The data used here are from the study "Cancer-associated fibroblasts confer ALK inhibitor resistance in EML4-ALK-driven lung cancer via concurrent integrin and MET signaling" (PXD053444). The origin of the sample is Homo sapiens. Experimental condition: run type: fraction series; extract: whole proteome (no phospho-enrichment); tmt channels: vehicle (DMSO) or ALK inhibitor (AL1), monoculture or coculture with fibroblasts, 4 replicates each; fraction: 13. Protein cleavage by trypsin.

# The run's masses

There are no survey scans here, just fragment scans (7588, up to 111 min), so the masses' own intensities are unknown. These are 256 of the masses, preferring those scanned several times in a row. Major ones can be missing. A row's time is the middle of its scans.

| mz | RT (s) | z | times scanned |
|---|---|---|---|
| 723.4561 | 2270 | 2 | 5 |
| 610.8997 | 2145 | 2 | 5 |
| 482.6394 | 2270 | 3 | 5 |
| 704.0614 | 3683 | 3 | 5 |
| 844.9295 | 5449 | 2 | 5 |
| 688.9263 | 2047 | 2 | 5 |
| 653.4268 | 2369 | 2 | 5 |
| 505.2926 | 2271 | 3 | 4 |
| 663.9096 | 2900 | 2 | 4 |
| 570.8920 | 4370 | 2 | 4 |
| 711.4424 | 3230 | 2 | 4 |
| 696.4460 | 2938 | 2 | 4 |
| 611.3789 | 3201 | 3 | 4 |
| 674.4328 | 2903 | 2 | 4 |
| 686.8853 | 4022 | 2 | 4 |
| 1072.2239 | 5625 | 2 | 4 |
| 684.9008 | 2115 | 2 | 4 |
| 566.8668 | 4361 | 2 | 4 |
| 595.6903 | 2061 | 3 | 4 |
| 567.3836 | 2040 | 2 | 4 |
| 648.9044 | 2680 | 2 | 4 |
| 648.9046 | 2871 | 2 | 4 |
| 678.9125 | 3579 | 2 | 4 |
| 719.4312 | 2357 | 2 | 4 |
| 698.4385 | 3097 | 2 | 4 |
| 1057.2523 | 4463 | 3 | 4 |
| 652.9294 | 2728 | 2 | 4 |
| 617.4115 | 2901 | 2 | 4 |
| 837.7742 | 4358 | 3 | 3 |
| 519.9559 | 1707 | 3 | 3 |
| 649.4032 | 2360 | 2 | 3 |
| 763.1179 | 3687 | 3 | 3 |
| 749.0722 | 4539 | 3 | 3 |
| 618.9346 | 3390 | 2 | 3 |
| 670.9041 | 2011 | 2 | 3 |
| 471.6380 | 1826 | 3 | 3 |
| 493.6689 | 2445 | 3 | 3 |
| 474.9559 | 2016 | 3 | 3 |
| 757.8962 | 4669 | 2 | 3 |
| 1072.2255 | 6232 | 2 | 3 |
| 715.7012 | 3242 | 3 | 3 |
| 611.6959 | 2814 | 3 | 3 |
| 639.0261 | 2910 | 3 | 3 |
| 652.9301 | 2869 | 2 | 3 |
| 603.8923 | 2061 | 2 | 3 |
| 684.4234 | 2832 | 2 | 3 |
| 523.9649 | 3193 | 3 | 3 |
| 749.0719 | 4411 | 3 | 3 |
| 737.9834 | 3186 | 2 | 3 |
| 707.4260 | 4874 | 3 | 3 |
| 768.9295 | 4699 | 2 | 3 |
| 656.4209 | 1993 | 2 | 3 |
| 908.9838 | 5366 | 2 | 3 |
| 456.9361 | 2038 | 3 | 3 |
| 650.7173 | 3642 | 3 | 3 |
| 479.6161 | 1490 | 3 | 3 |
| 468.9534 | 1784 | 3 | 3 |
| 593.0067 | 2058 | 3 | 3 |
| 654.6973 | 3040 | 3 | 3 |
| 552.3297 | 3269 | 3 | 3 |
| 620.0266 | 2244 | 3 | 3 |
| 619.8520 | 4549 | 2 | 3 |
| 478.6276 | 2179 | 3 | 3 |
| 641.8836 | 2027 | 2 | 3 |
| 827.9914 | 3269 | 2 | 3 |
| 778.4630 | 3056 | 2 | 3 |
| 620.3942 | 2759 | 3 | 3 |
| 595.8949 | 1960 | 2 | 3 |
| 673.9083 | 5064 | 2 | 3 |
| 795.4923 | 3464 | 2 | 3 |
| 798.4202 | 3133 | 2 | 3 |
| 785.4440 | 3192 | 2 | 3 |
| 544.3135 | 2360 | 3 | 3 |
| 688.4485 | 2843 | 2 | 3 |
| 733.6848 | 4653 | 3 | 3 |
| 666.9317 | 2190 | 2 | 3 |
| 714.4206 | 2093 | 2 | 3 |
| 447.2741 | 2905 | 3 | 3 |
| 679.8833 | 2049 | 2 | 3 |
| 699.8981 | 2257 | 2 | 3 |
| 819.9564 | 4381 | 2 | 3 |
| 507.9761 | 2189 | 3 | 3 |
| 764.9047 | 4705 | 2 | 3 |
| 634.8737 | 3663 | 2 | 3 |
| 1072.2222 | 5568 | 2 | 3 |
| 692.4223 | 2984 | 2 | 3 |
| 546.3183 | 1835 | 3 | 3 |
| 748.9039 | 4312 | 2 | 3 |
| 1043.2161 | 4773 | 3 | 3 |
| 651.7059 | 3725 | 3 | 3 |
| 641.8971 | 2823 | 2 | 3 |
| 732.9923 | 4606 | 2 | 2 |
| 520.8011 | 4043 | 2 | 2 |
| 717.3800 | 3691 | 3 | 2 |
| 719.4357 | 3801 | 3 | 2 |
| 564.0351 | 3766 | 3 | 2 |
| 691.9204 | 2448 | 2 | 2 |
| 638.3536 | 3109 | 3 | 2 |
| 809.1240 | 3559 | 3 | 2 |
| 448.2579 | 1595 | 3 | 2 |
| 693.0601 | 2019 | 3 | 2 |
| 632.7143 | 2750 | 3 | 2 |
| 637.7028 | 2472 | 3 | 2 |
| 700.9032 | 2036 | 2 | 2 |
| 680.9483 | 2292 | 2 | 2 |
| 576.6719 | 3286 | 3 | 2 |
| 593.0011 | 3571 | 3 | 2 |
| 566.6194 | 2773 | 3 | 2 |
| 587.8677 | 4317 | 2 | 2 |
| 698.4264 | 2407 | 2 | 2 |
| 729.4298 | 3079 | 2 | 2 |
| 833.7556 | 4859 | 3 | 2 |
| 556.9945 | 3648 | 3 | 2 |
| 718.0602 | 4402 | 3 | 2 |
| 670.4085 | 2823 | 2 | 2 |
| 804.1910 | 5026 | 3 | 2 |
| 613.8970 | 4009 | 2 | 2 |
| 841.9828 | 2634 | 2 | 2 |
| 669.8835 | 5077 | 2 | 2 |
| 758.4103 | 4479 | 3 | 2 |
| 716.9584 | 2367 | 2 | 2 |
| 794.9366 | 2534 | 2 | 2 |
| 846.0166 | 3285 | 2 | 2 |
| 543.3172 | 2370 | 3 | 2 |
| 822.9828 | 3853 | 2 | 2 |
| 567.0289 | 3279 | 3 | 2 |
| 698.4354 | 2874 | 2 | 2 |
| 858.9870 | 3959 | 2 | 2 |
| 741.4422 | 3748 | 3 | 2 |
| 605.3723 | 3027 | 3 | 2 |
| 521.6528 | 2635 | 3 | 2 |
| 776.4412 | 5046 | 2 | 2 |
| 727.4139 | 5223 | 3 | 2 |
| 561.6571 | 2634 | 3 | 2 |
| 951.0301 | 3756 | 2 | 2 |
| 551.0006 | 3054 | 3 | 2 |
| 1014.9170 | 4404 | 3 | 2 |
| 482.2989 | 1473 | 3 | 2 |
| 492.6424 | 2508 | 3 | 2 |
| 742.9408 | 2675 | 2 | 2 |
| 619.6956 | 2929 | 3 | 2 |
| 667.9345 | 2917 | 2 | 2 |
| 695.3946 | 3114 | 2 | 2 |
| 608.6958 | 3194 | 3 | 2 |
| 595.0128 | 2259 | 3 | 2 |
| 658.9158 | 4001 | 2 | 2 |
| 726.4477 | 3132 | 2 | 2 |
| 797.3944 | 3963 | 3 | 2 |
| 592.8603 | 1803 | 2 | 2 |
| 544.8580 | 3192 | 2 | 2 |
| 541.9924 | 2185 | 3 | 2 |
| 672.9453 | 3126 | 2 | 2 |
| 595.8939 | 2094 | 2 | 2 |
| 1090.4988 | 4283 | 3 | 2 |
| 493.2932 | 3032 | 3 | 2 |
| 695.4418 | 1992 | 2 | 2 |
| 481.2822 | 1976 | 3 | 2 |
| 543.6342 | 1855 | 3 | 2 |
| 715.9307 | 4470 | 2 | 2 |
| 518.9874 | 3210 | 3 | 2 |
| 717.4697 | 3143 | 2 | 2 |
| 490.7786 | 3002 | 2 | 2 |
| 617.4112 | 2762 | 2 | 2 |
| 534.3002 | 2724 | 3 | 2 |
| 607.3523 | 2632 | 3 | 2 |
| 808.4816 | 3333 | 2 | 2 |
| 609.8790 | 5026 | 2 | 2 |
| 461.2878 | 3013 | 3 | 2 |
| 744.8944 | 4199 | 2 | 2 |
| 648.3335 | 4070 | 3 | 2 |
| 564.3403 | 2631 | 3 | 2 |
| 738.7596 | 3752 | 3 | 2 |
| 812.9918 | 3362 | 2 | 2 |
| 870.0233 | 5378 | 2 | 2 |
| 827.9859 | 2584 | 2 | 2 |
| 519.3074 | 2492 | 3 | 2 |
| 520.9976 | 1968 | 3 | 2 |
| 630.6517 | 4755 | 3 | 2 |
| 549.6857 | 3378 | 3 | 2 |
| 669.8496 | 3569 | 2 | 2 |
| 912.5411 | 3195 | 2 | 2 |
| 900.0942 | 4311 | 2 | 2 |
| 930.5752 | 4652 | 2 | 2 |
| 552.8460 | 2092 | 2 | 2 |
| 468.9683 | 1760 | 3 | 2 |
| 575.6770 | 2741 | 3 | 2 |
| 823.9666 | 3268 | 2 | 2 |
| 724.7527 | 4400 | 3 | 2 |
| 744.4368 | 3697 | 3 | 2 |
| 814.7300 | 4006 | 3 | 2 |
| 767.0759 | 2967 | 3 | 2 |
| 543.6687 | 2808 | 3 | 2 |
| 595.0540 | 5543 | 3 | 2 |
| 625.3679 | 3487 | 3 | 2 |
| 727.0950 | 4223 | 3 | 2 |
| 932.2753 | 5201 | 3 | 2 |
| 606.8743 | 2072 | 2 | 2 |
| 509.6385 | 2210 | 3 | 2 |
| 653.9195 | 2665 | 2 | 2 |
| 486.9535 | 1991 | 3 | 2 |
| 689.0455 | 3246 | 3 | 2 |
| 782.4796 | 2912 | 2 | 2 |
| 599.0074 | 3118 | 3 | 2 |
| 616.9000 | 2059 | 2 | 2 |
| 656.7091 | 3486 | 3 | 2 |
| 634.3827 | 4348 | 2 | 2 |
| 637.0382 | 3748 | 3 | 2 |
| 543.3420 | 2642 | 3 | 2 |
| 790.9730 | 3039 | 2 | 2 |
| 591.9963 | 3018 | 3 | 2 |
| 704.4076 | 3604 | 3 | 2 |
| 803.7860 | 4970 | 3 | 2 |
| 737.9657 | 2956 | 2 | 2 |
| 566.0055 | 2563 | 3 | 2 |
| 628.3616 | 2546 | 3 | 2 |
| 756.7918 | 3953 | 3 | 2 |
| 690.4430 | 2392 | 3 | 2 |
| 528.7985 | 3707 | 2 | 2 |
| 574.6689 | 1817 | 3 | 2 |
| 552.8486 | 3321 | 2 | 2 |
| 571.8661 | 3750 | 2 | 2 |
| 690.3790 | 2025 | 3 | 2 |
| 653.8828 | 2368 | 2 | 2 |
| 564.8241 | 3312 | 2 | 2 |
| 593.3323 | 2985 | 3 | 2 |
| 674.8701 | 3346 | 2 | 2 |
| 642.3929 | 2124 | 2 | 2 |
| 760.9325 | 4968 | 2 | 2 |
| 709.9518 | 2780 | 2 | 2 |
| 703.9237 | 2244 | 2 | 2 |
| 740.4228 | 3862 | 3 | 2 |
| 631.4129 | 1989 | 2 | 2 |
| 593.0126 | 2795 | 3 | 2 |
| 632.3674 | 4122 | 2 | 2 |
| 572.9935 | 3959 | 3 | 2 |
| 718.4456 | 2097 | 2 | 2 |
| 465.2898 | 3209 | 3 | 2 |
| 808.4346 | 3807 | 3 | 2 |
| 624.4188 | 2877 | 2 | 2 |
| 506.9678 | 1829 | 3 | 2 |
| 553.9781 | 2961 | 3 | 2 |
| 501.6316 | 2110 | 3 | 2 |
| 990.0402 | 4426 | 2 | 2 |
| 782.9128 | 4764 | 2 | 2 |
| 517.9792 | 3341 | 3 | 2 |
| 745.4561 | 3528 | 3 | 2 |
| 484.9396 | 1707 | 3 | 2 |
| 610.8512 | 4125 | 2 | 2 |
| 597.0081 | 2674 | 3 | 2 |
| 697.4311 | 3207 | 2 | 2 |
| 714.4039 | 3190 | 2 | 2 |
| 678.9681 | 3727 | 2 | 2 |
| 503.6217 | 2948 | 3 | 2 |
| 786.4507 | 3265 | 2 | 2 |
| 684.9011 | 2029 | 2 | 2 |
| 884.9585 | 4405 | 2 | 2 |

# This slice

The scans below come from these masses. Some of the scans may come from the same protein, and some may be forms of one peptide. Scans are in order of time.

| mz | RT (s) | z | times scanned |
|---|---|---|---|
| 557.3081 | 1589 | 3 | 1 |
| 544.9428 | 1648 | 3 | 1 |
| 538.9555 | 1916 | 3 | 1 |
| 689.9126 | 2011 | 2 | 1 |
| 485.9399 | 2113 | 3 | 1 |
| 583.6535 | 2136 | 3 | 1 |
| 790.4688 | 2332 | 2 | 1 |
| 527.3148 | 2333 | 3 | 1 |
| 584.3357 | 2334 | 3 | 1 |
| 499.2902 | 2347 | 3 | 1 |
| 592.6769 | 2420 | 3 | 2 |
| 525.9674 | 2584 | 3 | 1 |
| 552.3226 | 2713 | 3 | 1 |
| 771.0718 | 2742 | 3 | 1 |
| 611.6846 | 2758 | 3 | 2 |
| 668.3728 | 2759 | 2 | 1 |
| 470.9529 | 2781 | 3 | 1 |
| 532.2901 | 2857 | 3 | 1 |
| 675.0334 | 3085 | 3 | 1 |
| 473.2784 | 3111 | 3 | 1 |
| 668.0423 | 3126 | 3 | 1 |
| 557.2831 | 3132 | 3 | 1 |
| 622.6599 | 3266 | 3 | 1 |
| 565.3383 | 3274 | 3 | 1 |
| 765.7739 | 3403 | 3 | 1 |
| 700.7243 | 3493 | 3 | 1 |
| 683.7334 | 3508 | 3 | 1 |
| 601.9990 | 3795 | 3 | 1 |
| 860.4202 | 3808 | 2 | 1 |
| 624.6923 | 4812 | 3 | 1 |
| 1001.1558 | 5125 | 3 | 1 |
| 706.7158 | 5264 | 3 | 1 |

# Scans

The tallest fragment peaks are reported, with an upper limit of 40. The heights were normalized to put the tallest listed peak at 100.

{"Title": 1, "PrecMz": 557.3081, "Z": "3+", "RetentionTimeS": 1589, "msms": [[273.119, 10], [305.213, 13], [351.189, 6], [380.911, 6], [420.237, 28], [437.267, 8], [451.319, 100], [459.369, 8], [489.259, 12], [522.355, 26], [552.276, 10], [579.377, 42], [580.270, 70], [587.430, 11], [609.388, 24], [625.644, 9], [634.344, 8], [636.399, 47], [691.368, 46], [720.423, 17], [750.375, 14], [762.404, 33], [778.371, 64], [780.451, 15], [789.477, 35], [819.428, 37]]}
Explained peaks: 451.319: y1+, 522.355: y2+, 579.377: y3+, 636.399: y4+, 780.451: y6+, 634.344: b5+, 691.368: b6+, 762.404: b7+, 819.428: b8+, 273.119: internal GAGS, 305.213: cleaved tag
Suggested sequence: (tmtpro)-SAGGGGAGAGSGGAK(tmtpro) 99%
Protein: Forkhead box protein F2 (FOXF2, Q12947)

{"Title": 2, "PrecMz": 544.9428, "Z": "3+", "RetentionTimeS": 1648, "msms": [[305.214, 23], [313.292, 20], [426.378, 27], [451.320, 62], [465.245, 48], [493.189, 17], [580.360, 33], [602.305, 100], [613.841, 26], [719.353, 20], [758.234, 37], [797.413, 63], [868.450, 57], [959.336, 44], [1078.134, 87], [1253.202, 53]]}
Explained peaks: 451.320: y1+, 580.360: y2+, 797.413: y4+, 868.450: y5+, 465.245: b1+, 602.305: b2+, 305.214: cleaved tag
Suggested sequence: (tmtpro)-C(cam)HYAGC(cam)EK(tmtpro) 99%
Protein: Krueppel-like factor 13 (KLF13, Q9Y2Y9)

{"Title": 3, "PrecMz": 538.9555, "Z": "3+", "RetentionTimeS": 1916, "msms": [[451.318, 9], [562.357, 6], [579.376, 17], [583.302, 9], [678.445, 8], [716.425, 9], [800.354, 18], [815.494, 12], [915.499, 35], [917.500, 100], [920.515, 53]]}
Explained peaks: 451.318: y1+, 579.376: y2+, 678.445: y3+, 583.302: b2+, 800.354: b4+
Suggested sequence: (tmtpro)-YDC(cam)GHVQK(tmtpro) 99%
Protein: Small ribosomal subunit protein uS12m (MRPS12, O15235)

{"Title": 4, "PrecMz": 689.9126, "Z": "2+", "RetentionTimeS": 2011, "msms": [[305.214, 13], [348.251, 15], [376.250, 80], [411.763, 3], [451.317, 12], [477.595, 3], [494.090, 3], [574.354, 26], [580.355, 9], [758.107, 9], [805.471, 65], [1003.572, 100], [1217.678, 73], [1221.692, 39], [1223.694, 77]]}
Explained peaks: 451.317: y1+, 580.355: y2+, 805.471: y4+, 1003.572: y6+, 376.250: b1+, 574.354: b3+, 348.251: a1+, 305.214: cleaved tag
Suggested sequence: (tmtpro)-APTPQEK(tmtpro) 90%
Protein: General transcription factor IIF subunit 1 (GTF2F1, P35269)

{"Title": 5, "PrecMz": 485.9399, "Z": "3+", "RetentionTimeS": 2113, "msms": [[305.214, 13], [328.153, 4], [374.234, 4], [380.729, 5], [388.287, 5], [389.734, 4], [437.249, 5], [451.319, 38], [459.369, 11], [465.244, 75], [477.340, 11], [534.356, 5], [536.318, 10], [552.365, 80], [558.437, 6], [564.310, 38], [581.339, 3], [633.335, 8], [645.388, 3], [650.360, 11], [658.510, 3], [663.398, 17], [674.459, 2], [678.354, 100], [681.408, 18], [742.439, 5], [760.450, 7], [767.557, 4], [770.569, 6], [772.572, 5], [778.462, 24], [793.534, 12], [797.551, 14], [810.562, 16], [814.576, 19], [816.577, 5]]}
Explained peaks: 451.319: y1+, 552.365: y2+, 681.408: y3+, 778.462: y4+, 389.734: y4++, 465.244: b1+, 564.310: b2+, 678.354: b3+, 534.356: y2-H2O+, 663.398: y3-H2O+, 760.450: y4-H2O+, 380.729: y4-H2O++, 437.249: a1+, 536.318: a2+, 650.360: a3+, 305.214: cleaved tag
Suggested sequence: (tmtpro)-C(cam)VNPETK(tmtpro) 99%
Protein: Ribosome maturation protein SBDS (SBDS, Q9Y3A5)

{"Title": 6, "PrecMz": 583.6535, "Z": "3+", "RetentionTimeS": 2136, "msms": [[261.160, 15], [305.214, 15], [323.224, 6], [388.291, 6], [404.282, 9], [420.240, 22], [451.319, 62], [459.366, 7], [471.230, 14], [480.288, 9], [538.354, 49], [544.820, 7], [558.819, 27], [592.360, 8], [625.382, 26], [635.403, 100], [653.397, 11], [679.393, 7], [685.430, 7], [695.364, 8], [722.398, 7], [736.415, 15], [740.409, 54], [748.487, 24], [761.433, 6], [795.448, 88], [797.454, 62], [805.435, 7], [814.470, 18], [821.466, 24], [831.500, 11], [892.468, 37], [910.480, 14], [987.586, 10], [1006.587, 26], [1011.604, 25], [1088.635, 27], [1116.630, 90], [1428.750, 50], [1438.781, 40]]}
Explained peaks: 451.319: y1+, 538.354: y2+, 625.382: y3+, 740.409: y4+, 420.240: y5++, 404.282: b1+, 592.360: b3+, 679.393: b4+, 736.415: b5+, 910.480: b7+, 722.398: y4-H2O+, 821.466: y5-H2O+, 805.435: b6-H2O+, 892.468: b7-H2O+, 305.214: cleaved tag
Suggested sequence: (tmtpro)-VSTSGSSVDSSK(tmtpro) 99%
Protein: Mediator of RNA polymerase II transcription subunit 1 (MED1, Q15648)

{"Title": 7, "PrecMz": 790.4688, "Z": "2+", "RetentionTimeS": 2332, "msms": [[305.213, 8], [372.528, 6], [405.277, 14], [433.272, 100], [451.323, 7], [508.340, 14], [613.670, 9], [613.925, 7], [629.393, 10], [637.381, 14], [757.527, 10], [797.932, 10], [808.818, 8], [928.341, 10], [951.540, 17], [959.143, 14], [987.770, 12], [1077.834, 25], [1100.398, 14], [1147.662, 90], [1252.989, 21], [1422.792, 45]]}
Explained peaks: 451.323: y1+, 508.340: y2+, 637.381: y3+, 951.540: y7+, 1147.662: y9+, 433.272: b1+, 629.393: b3+, 405.277: a1+, 305.213: cleaved tag
Suggested sequence: (tmtpro)-QPVSGAVEGK(tmtpro) 99%
Protein: Caveolae-associated protein 2 (CAVIN2, O95810)

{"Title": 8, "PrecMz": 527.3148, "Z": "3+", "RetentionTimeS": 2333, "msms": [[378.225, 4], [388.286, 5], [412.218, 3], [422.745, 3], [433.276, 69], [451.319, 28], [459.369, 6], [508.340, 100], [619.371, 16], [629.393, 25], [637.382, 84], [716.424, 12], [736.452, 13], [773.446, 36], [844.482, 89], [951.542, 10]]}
The same neutral mass as scan 7, at another charge and at about the same time. The peaks in common include scan 7's b1+, b3+, y1+, y2+, y3+ and y7+.
Explained peaks: 451.319: y1+, 508.340: y2+, 637.382: y3+, 736.452: y4+, 951.542: y7+, 433.276: b1+, 629.393: b3+, 716.424: b4+, 773.446: b5+, 844.482: b6+, 619.371: y3-H2O+, 412.218: internal PVSGA
Suggested sequence: (tmtpro)-QPVSGAVEGK(tmtpro) 99%
Protein: Caveolae-associated protein 2 (CAVIN2, O95810)

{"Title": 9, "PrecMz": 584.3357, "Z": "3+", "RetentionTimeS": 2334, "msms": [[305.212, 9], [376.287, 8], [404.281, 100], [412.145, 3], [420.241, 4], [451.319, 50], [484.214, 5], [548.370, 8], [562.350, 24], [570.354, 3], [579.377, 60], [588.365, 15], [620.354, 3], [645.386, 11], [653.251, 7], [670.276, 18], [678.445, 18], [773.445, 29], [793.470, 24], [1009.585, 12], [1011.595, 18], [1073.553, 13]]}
Explained peaks: 451.319: y1+, 579.377: y2+, 678.445: y3+, 793.470: y4+, 404.281: b1+, 588.365: b3+, 645.386: b4+, 773.445: b5+, 1073.553: b8+, 562.350: y2-NH3+, 570.354: b3-H2O+, 376.287: a1+, 484.214: internal PSGQN, 305.212: cleaved tag
Suggested sequence: (tmtpro)-VPSGQNADVQK(tmtpro) 99%
Protein: N-alpha-acetyltransferase 50 (NAA50, Q9GZZ1)

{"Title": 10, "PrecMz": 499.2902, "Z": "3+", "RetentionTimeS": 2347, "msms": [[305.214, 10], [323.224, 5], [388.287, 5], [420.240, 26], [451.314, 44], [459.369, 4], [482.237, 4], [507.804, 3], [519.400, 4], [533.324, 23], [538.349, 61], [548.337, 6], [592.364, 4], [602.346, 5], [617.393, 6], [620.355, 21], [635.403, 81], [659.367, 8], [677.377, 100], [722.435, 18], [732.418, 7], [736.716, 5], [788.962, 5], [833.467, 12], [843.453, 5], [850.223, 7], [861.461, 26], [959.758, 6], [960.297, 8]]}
Explained peaks: 451.314: y1+, 538.349: y2+, 635.403: y3+, 722.435: y4+, 420.240: b1+, 533.324: b2+, 620.355: b3+, 677.377: b4+, 861.461: b6+, 617.393: y3-H2O+, 602.346: b3-H2O+, 659.367: b4-H2O+, 843.453: b6-H2O+, 592.364: a3+, 833.467: a6+, 305.214: cleaved tag
Suggested sequence: (tmtpro)-DISGPSPSK(tmtpro) 99%
Protein: Methylthioribulose-1-phosphate dehydratase (APIP, Q96GX9)

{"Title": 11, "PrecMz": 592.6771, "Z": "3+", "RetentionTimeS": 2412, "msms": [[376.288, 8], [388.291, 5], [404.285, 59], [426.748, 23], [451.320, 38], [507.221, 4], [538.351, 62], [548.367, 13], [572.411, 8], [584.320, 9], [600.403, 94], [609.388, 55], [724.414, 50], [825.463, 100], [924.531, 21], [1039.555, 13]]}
Explained peaks: 451.320: y1+, 538.351: y2+, 609.388: y3+, 724.414: y4+, 825.463: y5+, 924.531: y6+, 1039.555: y7+, 404.285: b1+, 600.403: b3+, 426.748: b5++, 584.320: b8++, 376.288: a1+, 572.411: a3+
Suggested sequence: (tmtpro)-VPVHDVTDASK(tmtpro) 99%
Protein: Filamin-A (FLNA, P21333)

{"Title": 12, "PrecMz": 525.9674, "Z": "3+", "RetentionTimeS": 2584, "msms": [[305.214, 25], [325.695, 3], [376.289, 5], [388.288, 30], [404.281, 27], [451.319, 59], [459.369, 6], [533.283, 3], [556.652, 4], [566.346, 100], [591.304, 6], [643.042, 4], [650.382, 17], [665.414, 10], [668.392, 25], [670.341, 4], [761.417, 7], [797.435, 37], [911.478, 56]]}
Explained peaks: 451.319: y1+, 566.346: y2+, 665.414: y3+, 404.281: b1+, 668.392: b3+, 797.435: b4+, 911.478: b5+, 650.382: b3-H2O+, 376.289: a1+, 305.214: cleaved tag
Suggested sequence: (tmtpro)-VYTENVDK(tmtpro) 99%
Protein: Extended synaptotagmin-2 (ESYT2, A0FGR8)

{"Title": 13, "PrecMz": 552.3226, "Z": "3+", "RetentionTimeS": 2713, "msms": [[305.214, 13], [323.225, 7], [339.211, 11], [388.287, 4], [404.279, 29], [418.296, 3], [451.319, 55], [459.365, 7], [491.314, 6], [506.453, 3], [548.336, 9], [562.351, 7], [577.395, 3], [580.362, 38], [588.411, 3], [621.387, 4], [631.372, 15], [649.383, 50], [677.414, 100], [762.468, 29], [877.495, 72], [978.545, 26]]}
Explained peaks: 451.319: y1+, 580.362: y2+, 677.414: y3+, 339.211: y3++, 404.279: b1+, 491.314: b2+, 548.336: b3+, 649.383: b4+, 762.468: b5+, 877.495: b6+, 978.545: b7+, 562.351: y2-H2O+, 631.372: b4-H2O+, 621.387: a4+, 305.214: cleaved tag
Suggested sequence: (tmtpro)-VSGTLDTPEK(tmtpro) 99%
Protein: MKI67 FHA domain-interacting nucleolar phosphoprotein (NIFK, Q9BYG3)

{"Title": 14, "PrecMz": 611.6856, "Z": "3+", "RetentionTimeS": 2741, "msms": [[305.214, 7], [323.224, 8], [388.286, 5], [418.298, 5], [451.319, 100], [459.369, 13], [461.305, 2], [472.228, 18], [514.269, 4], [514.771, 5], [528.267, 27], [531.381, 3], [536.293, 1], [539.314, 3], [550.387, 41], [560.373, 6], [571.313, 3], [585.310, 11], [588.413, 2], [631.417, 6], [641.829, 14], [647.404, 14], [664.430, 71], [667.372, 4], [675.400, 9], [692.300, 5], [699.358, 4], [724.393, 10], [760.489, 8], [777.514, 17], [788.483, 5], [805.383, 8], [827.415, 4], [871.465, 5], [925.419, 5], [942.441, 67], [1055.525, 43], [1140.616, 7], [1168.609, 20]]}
Explained peaks: 451.319: y1+, 550.387: y2+, 777.514: y4+, 536.293: b2+, 942.441: b5+, 1055.525: b6+, 641.829: b8++, 760.489: y4-NH3+, 675.400: y9-H2O++, 925.419: b5-NH3+, 305.214: cleaved tag
Suggested sequence: (tmtpro)-C(cam)AQDYLARVK(tmtpro) at M+1 90%
Protein: Transforming acidic coiled-coil-containing protein 1 (TACC1, O75410)

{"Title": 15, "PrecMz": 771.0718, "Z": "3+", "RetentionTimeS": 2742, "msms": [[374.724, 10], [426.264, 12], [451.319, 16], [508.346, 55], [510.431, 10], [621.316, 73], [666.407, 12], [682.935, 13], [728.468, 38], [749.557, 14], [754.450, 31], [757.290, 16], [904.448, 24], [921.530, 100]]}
Explained peaks: 451.319: y1+, 666.407: y4+, 921.530: y7+, 621.316: b3+, 904.448: b5+
Suggested sequence: (tmtpro)-NSDPWAASQQPASSAGK(tmtpro) at M+1 90%
Protein: Epsin-2 (EPN2, O95208)

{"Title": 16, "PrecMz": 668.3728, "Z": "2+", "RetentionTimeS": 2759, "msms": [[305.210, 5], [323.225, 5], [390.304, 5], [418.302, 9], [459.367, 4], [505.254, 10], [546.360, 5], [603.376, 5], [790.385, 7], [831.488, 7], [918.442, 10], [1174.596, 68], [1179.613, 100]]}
Explained peaks: 505.254: y4+, 790.385: y7+, 918.442: y8+, 418.302: b1+, 546.360: b2+, 603.376: b3+, 831.488: b5+, 390.304: a1+
Suggested sequence: (tmtpro)-LQGVEC(cam)GLR 99%
Protein: Death-associated protein kinase 3 (DAPK3, O43293)

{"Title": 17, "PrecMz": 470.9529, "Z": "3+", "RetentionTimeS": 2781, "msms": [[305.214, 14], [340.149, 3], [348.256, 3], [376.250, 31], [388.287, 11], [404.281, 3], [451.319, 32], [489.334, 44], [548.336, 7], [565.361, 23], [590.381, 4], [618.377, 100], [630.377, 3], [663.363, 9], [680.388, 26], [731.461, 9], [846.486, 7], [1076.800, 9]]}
Explained peaks: 451.319: y1+, 565.361: y2+, 680.388: y3+, 376.250: b1+, 489.334: b2+, 618.377: b3+, 731.461: b4+, 846.486: b5+, 548.336: y2-NH3+, 663.363: y3-NH3+, 348.256: a1+, 590.381: a3+, 305.214: cleaved tag
Suggested sequence: (tmtpro)-AIEIDNK(tmtpro) 99%
Protein: Mitochondrial import receptor subunit TOM70 (TOMM70, O94826)

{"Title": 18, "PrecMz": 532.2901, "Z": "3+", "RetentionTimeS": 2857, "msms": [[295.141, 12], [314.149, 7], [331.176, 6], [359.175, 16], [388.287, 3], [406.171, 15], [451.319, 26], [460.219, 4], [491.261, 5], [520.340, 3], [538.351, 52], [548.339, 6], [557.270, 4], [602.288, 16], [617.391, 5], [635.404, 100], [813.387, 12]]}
Explained peaks: 451.319: y1+, 538.351: y2+, 635.404: y3+, 406.171: b4+, 602.288: b6+, 813.387: b8+, 520.340: y2-H2O+, 617.391: y3-H2O+
Suggested sequence: YGGQPVPNFPSK(tmtpro) 99%
Protein: Filamin-A (FLNA, P21333)

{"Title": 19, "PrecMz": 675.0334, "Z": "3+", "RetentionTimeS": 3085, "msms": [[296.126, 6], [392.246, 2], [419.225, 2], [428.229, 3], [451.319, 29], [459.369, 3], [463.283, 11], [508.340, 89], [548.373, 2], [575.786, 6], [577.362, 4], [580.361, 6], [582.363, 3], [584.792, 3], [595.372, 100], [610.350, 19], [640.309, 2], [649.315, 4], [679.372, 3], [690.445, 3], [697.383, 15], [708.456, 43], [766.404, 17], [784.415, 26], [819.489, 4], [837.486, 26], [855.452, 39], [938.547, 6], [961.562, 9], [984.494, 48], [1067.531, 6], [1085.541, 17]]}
Explained peaks: 451.319: y1+, 508.340: y2+, 595.372: y3+, 708.456: y4+, 938.547: y6+, 392.246: b1+, 463.283: b2+, 610.350: b3+, 697.383: b4+, 784.415: b5+, 855.452: b6+, 984.494: b7+, 1085.541: b8+, 577.362: y3-H2O+, 690.445: y4-H2O+, 819.489: y5-H2O+, 679.372: b4-H2O+, 766.404: b5-H2O+, 1067.531: b8-H2O+
Suggested sequence: (tmtpro)-SAFSSAETTELSGK(tmtpro) 99%
Protein: Dehydrogenase/reductase SDR family member 1 (DHRS1, Q96LJ7)

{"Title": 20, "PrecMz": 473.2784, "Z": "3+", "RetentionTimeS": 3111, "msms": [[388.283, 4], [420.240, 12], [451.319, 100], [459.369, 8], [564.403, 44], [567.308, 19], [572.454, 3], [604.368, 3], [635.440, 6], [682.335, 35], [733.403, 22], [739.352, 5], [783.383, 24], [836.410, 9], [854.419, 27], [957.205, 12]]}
Explained peaks: 451.319: y1+, 564.403: y2+, 635.440: y3+, 420.240: b1+, 567.308: b2+, 682.335: b3+, 783.383: b4+, 854.419: b5+, 836.410: b5-H2O+
Suggested sequence: (tmtpro)-DFDTALK(tmtpro) 99%
Protein: Stress-induced-phosphoprotein 1 (STIP1, P31948)

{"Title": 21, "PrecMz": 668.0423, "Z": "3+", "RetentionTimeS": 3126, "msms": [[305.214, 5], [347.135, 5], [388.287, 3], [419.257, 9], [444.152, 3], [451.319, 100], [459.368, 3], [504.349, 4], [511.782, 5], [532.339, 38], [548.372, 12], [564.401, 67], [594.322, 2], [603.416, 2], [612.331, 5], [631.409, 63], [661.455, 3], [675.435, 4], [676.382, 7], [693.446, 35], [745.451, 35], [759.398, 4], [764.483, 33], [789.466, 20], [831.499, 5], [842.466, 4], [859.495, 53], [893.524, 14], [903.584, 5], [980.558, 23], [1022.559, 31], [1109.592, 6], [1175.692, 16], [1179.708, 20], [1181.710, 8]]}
Explained peaks: 451.319: y1+, 564.401: y2+, 693.446: y3+, 764.483: y4+, 893.524: y5+, 980.558: y6+, 419.257: b1+, 532.339: b2+, 631.409: b3+, 745.451: b4+, 859.495: b5+, 1022.559: b6+, 1109.592: b7+, 675.435: y3-H2O+, 842.466: b5-NH3+, 504.349: a2+, 603.416: a3+, 831.499: a5+, 305.214: cleaved tag
Suggested sequence: (tmtpro)-NIVNNYSEAEIK(tmtpro) 99%
Protein: Epsin-2 (EPN2, O95208)

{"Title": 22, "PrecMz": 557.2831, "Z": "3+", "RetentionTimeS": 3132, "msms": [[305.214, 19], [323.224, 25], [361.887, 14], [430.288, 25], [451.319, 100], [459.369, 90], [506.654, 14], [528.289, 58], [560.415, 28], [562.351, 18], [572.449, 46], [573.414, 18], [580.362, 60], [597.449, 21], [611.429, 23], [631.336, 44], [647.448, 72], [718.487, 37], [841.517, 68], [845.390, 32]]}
Explained peaks: none made
Suggested sequence: no confident match

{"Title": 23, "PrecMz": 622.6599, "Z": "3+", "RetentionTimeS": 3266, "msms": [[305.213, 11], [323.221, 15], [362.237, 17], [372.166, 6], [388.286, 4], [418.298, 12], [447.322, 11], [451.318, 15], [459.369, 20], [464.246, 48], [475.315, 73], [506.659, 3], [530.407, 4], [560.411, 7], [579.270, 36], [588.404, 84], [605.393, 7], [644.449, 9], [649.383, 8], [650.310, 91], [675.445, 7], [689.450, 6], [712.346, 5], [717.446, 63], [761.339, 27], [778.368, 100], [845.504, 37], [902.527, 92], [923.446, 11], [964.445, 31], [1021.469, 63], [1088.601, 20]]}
Explained peaks: 464.246: y4+, 579.270: y5+, 650.310: y6+, 778.368: y7+, 964.445: y8+, 1021.469: y9+, 362.237: b1+, 475.315: b2+, 588.404: b3+, 717.446: b4+, 845.504: b5+, 902.527: b6+, 1088.601: b7+, 761.339: y7-NH3+, 447.322: a2+, 560.411: a3+, 689.450: a4+, 372.166: internal QGW, 305.213: cleaved tag
Suggested sequence: (tmtpro)-GILEQGWQADSTTR 99%
Protein: COP9 signalosome complex subunit 8 (COPS8, Q99627)

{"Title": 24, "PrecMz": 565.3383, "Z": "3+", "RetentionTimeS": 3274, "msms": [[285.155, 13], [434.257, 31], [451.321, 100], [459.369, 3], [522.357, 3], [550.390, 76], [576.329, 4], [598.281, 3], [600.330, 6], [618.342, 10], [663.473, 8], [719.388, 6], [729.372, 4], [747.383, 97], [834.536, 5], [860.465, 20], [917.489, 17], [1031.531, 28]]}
Explained peaks: 451.321: y1+, 550.390: y2+, 663.473: y3+, 834.536: y5+, 434.257: b1+, 618.342: b3+, 747.383: b4+, 860.465: b5+, 917.489: b6+, 1031.531: b7+, 600.330: b3-H2O+, 729.372: b4-H2O+, 719.388: a4+, 285.155: internal IGN, 598.281: internal PSEIGN
Suggested sequence: (tmtpro)-EPSEIGNLVK(tmtpro) 99%
Protein: Microtubule-actin cross-linking factor 1, isoforms 1/2/3/4/5 (MACF1, Q9UPN3)

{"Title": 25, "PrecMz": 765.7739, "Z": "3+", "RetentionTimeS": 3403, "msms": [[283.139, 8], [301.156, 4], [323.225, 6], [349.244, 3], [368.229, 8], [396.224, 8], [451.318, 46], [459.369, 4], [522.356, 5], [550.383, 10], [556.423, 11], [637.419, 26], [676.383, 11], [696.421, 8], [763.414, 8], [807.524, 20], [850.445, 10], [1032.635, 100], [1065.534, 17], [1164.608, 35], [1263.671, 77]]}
Explained peaks: 451.318: y1+, 550.383: y2+, 637.419: y3+, 807.524: y5+, 1032.635: y7+, 676.383: b3+, 763.414: b4+, 850.445: b5+, 1065.534: b7+, 1164.608: b8+, 1263.671: b9+, 283.139: internal PQG, 396.224: internal PQGI
Suggested sequence: (tmtpro)-IEESSSQVVPQGISVK(tmtpro) 99%
Protein: Microtubule-actin cross-linking factor 1, isoforms 1/2/3/4/5 (MACF1, Q9UPN3)

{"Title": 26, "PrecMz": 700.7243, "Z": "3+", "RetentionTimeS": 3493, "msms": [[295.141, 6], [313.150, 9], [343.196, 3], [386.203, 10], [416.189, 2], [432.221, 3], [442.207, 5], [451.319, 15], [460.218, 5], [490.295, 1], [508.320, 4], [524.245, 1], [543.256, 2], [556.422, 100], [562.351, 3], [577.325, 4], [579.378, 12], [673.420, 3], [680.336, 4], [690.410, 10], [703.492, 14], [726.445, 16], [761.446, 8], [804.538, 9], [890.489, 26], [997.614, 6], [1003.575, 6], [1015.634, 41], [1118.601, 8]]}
Explained peaks: 451.319: y1+, 579.378: y2+, 726.445: y3+, 490.295: b2+, 577.325: b3+, 690.410: b4+, 761.446: b5+, 890.489: b6+, 1003.575: b7+, 1118.601: b8+, 562.351: y2-NH3+
Suggested sequence: (tmtpro)-GQSLAEIDQQFQK(tmtpro) 99%
Protein: Solute carrier family 2, facilitated glucose transporter member 10 (SLC2A10, O95528)

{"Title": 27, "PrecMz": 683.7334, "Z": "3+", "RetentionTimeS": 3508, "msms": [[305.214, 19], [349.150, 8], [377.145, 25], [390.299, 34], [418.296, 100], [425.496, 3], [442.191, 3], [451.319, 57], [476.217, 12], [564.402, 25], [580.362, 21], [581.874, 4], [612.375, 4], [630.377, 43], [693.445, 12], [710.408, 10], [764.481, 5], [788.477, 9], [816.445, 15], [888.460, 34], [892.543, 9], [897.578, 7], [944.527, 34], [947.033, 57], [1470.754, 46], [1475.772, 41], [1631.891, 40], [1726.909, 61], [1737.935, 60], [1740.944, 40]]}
Explained peaks: 451.319: y1+, 580.362: y2+, 693.445: y3+, 764.481: y4+, 892.543: y5+, 710.408: y9++, 1631.891: y11+, 816.445: y11++, 418.296: b1+, 630.377: b3+, 888.460: b5+, 390.299: a1+, 305.214: cleaved tag
Suggested sequence: (tmtpro)-IPDEELRQALEK(tmtpro) 99%
Protein: Endophilin-A2 (SH3GL1, Q99961) (or a close relative)

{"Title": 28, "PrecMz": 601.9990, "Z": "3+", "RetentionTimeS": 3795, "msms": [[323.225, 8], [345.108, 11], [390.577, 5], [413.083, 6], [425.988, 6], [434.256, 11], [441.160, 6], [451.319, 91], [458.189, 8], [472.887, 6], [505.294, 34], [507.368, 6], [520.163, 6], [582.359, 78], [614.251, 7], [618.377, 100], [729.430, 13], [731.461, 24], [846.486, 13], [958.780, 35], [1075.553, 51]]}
Explained peaks: 451.319: y1+, 582.359: y2+, 729.430: y3+, 434.256: b1+, 505.294: b2+, 618.377: b3+, 731.461: b4+, 846.486: b5+, 1075.553: b7+, 458.189: internal LDND
Suggested sequence: (tmtpro)-EAILDNDFMK(tmtpro) 99%
Protein: cGMP-dependent protein kinase 1 (PRKG1, Q13976)

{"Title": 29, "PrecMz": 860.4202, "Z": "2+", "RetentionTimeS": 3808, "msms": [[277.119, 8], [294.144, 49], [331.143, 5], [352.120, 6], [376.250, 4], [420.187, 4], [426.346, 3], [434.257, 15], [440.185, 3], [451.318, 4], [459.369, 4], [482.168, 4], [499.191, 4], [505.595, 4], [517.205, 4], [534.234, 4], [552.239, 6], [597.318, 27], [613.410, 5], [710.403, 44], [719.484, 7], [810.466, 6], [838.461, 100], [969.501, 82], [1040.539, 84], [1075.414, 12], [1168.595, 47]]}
Explained peaks: 294.144: y2+, 552.239: y5+, 434.257: b1+, 597.318: b2+, 710.403: b3+, 838.461: b4+, 969.501: b5+, 1040.539: b6+, 1168.595: b7+, 277.119: y2-NH3+, 420.187: y4-H2O+, 534.234: y5-H2O+, 810.466: a4+, 331.143: internal QMA
Suggested sequence: (tmtpro)-EYLQMAQNGSFQ 99%
Protein: Cysteine--tRNA ligase, cytoplasmic (CARS1, P49589)

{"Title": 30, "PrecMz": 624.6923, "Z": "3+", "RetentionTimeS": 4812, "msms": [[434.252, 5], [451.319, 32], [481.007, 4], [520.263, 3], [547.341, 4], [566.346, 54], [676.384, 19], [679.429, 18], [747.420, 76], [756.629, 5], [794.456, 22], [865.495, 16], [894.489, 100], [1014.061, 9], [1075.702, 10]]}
Explained peaks: 451.319: y1+, 566.346: y2+, 679.429: y3+, 794.456: y4+, 865.495: y5+, 434.252: b1+, 547.341: b2+, 676.384: b3+, 747.420: b4+, 894.489: b5+
Suggested sequence: (tmtpro)-ELEAFIADLDK(tmtpro) 99%
Protein: Regulator of cell cycle RGCC (RGCC, Q9H4X1)

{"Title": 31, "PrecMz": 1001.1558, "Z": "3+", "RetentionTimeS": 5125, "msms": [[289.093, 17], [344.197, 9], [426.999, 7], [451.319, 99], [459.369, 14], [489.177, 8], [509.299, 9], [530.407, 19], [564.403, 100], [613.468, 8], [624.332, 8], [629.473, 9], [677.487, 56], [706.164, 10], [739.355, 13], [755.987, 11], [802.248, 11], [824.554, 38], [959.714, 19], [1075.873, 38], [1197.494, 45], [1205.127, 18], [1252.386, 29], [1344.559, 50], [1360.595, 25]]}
Explained peaks: 451.319: y1+, 564.403: y2+, 677.487: y3+, 824.554: y4+, 509.299: b2+, 624.332: b3+, 739.355: b4+, 1197.494: b8+, 1344.559: b9+, 289.093: internal C(cam)Q, 489.177: internal AEC(cam)Q
Suggested sequence: (tmtpro)-GFDDNNDDFLTMAEC(cam)QFIIK(tmtpro) 90%
Protein: Anoctamin-10 (ANO10, Q9NW15)

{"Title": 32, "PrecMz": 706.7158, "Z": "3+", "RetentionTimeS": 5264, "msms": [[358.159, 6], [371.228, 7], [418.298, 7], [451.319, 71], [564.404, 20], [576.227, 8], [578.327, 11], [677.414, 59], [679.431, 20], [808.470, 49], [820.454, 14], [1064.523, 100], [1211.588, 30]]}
Explained peaks: 451.319: y1+, 564.404: y2+, 679.431: y3+, 808.470: y4+, 418.298: b1+, 578.327: b2+, 820.454: b4+, 1064.523: b6+, 1211.588: b7+, 358.159: internal LED
Suggested sequence: (tmtpro)-LC(cam)ELEDFVEDLK(tmtpro) 99%
Protein: Sickle tail protein homolog (KIAA1217, Q5T5P2)

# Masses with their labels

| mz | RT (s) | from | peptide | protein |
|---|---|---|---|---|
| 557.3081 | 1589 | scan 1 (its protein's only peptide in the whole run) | (tmtpro)-SAGGGGAGAGSGGAK(tmtpro) | FOXF2 (rests on one peptide) |
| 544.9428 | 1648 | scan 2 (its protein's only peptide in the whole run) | (tmtpro)-C(cam)HYAGC(cam)EK(tmtpro) | KLF13 (rests on one peptide) |
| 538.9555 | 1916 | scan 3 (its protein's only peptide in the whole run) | (tmtpro)-YDC(cam)GHVQK(tmtpro) | MRPS12 (rests on one peptide) |
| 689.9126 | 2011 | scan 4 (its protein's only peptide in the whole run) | (tmtpro)-APTPQEK(tmtpro) | GTF2F1 (rests on one peptide) |
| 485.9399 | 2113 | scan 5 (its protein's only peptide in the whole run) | (tmtpro)-C(cam)VNPETK(tmtpro) | SBDS (rests on one peptide) |
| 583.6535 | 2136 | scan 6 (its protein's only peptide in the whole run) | (tmtpro)-VSTSGSSVDSSK(tmtpro) | MED1 (rests on one peptide) |
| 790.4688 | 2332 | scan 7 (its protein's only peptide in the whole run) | (tmtpro)-QPVSGAVEGK(tmtpro) | CAVIN2 (rests on one peptide) |
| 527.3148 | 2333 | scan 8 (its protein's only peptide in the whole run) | (tmtpro)-QPVSGAVEGK(tmtpro) | CAVIN2 (rests on one peptide) |
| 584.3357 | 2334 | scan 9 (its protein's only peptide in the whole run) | (tmtpro)-VPSGQNADVQK(tmtpro) | NAA50 (rests on one peptide) |
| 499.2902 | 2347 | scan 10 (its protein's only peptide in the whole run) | (tmtpro)-DISGPSPSK(tmtpro) | APIP (rests on one peptide) |
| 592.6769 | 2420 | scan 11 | (tmtpro)-VPVHDVTDASK(tmtpro) | FLNA |
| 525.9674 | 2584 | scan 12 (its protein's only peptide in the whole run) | (tmtpro)-VYTENVDK(tmtpro) | ESYT2 (rests on one peptide) |
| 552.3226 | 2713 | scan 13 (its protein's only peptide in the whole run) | (tmtpro)-VSGTLDTPEK(tmtpro) | NIFK (rests on one peptide) |
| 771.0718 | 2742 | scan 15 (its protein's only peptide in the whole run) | (tmtpro)-NSDPWAASQQPASSAGK(tmtpro) at M+1 | EPN2 (rests on one peptide) |
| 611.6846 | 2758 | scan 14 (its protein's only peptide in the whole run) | (tmtpro)-C(cam)AQDYLARVK(tmtpro) at M+1 | TACC1 (rests on one peptide) |
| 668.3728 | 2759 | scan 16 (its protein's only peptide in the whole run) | (tmtpro)-LQGVEC(cam)GLR | DAPK3 (rests on one peptide) |
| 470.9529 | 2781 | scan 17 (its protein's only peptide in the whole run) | (tmtpro)-AIEIDNK(tmtpro) | TOMM70 (rests on one peptide) |
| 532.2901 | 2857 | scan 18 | YGGQPVPNFPSK(tmtpro) | FLNA |
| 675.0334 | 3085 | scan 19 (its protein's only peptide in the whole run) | (tmtpro)-SAFSSAETTELSGK(tmtpro) | DHRS1 (rests on one peptide) |
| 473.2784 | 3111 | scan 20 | (tmtpro)-DFDTALK(tmtpro) | STIP1 |
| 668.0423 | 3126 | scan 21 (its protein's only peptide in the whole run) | (tmtpro)-NIVNNYSEAEIK(tmtpro) | EPN2 (rests on one peptide) |
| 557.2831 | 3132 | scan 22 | unlabelled | - |
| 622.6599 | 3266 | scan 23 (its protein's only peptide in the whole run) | (tmtpro)-GILEQGWQADSTTR | COPS8 (rests on one peptide) |
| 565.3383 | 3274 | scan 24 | (tmtpro)-EPSEIGNLVK(tmtpro) | MACF1 |
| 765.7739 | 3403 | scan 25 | (tmtpro)-IEESSSQVVPQGISVK(tmtpro) | MACF1 |
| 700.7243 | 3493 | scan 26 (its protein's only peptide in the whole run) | (tmtpro)-GQSLAEIDQQFQK(tmtpro) | SLC2A10 (rests on one peptide) |
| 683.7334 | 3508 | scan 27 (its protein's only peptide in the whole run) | (tmtpro)-IPDEELRQALEK(tmtpro) | SH3GL1 (or a close relative) (rests on one peptide) |
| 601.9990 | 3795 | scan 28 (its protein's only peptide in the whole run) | (tmtpro)-EAILDNDFMK(tmtpro) | PRKG1 (rests on one peptide) |
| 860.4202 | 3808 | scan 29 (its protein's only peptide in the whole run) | (tmtpro)-EYLQMAQNGSFQ | CARS1 (rests on one peptide) |
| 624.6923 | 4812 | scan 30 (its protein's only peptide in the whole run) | (tmtpro)-ELEAFIADLDK(tmtpro) | RGCC (rests on one peptide) |
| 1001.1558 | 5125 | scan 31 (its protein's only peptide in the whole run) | (tmtpro)-GFDDNNDDFLTMAEC(cam)QFIIK(tmtpro) | ANO10 (rests on one peptide) |
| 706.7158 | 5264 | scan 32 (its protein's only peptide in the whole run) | (tmtpro)-LC(cam)ELEDFVEDLK(tmtpro) | KIAA1217 (rests on one peptide) |

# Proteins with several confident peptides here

- Scans 11 and 18: 2 peptides of Filamin-A (FLNA, P21333). These scans cover residues 1235-1246 and 1440-1450 of its 2647 residues.
- Scans 15 and 21: 2 peptides of Epsin-2 (EPN2, O95208). These scans cover residues 12-23 and 407-423 of its 641 residues.
- Scans 24 and 25: 2 peptides of Microtubule-actin cross-linking factor 1, isoforms 1/2/3/4/5 (MACF1, Q9UPN3). These scans cover residues 3046-3061 and 3961-3970 of its 7388 residues.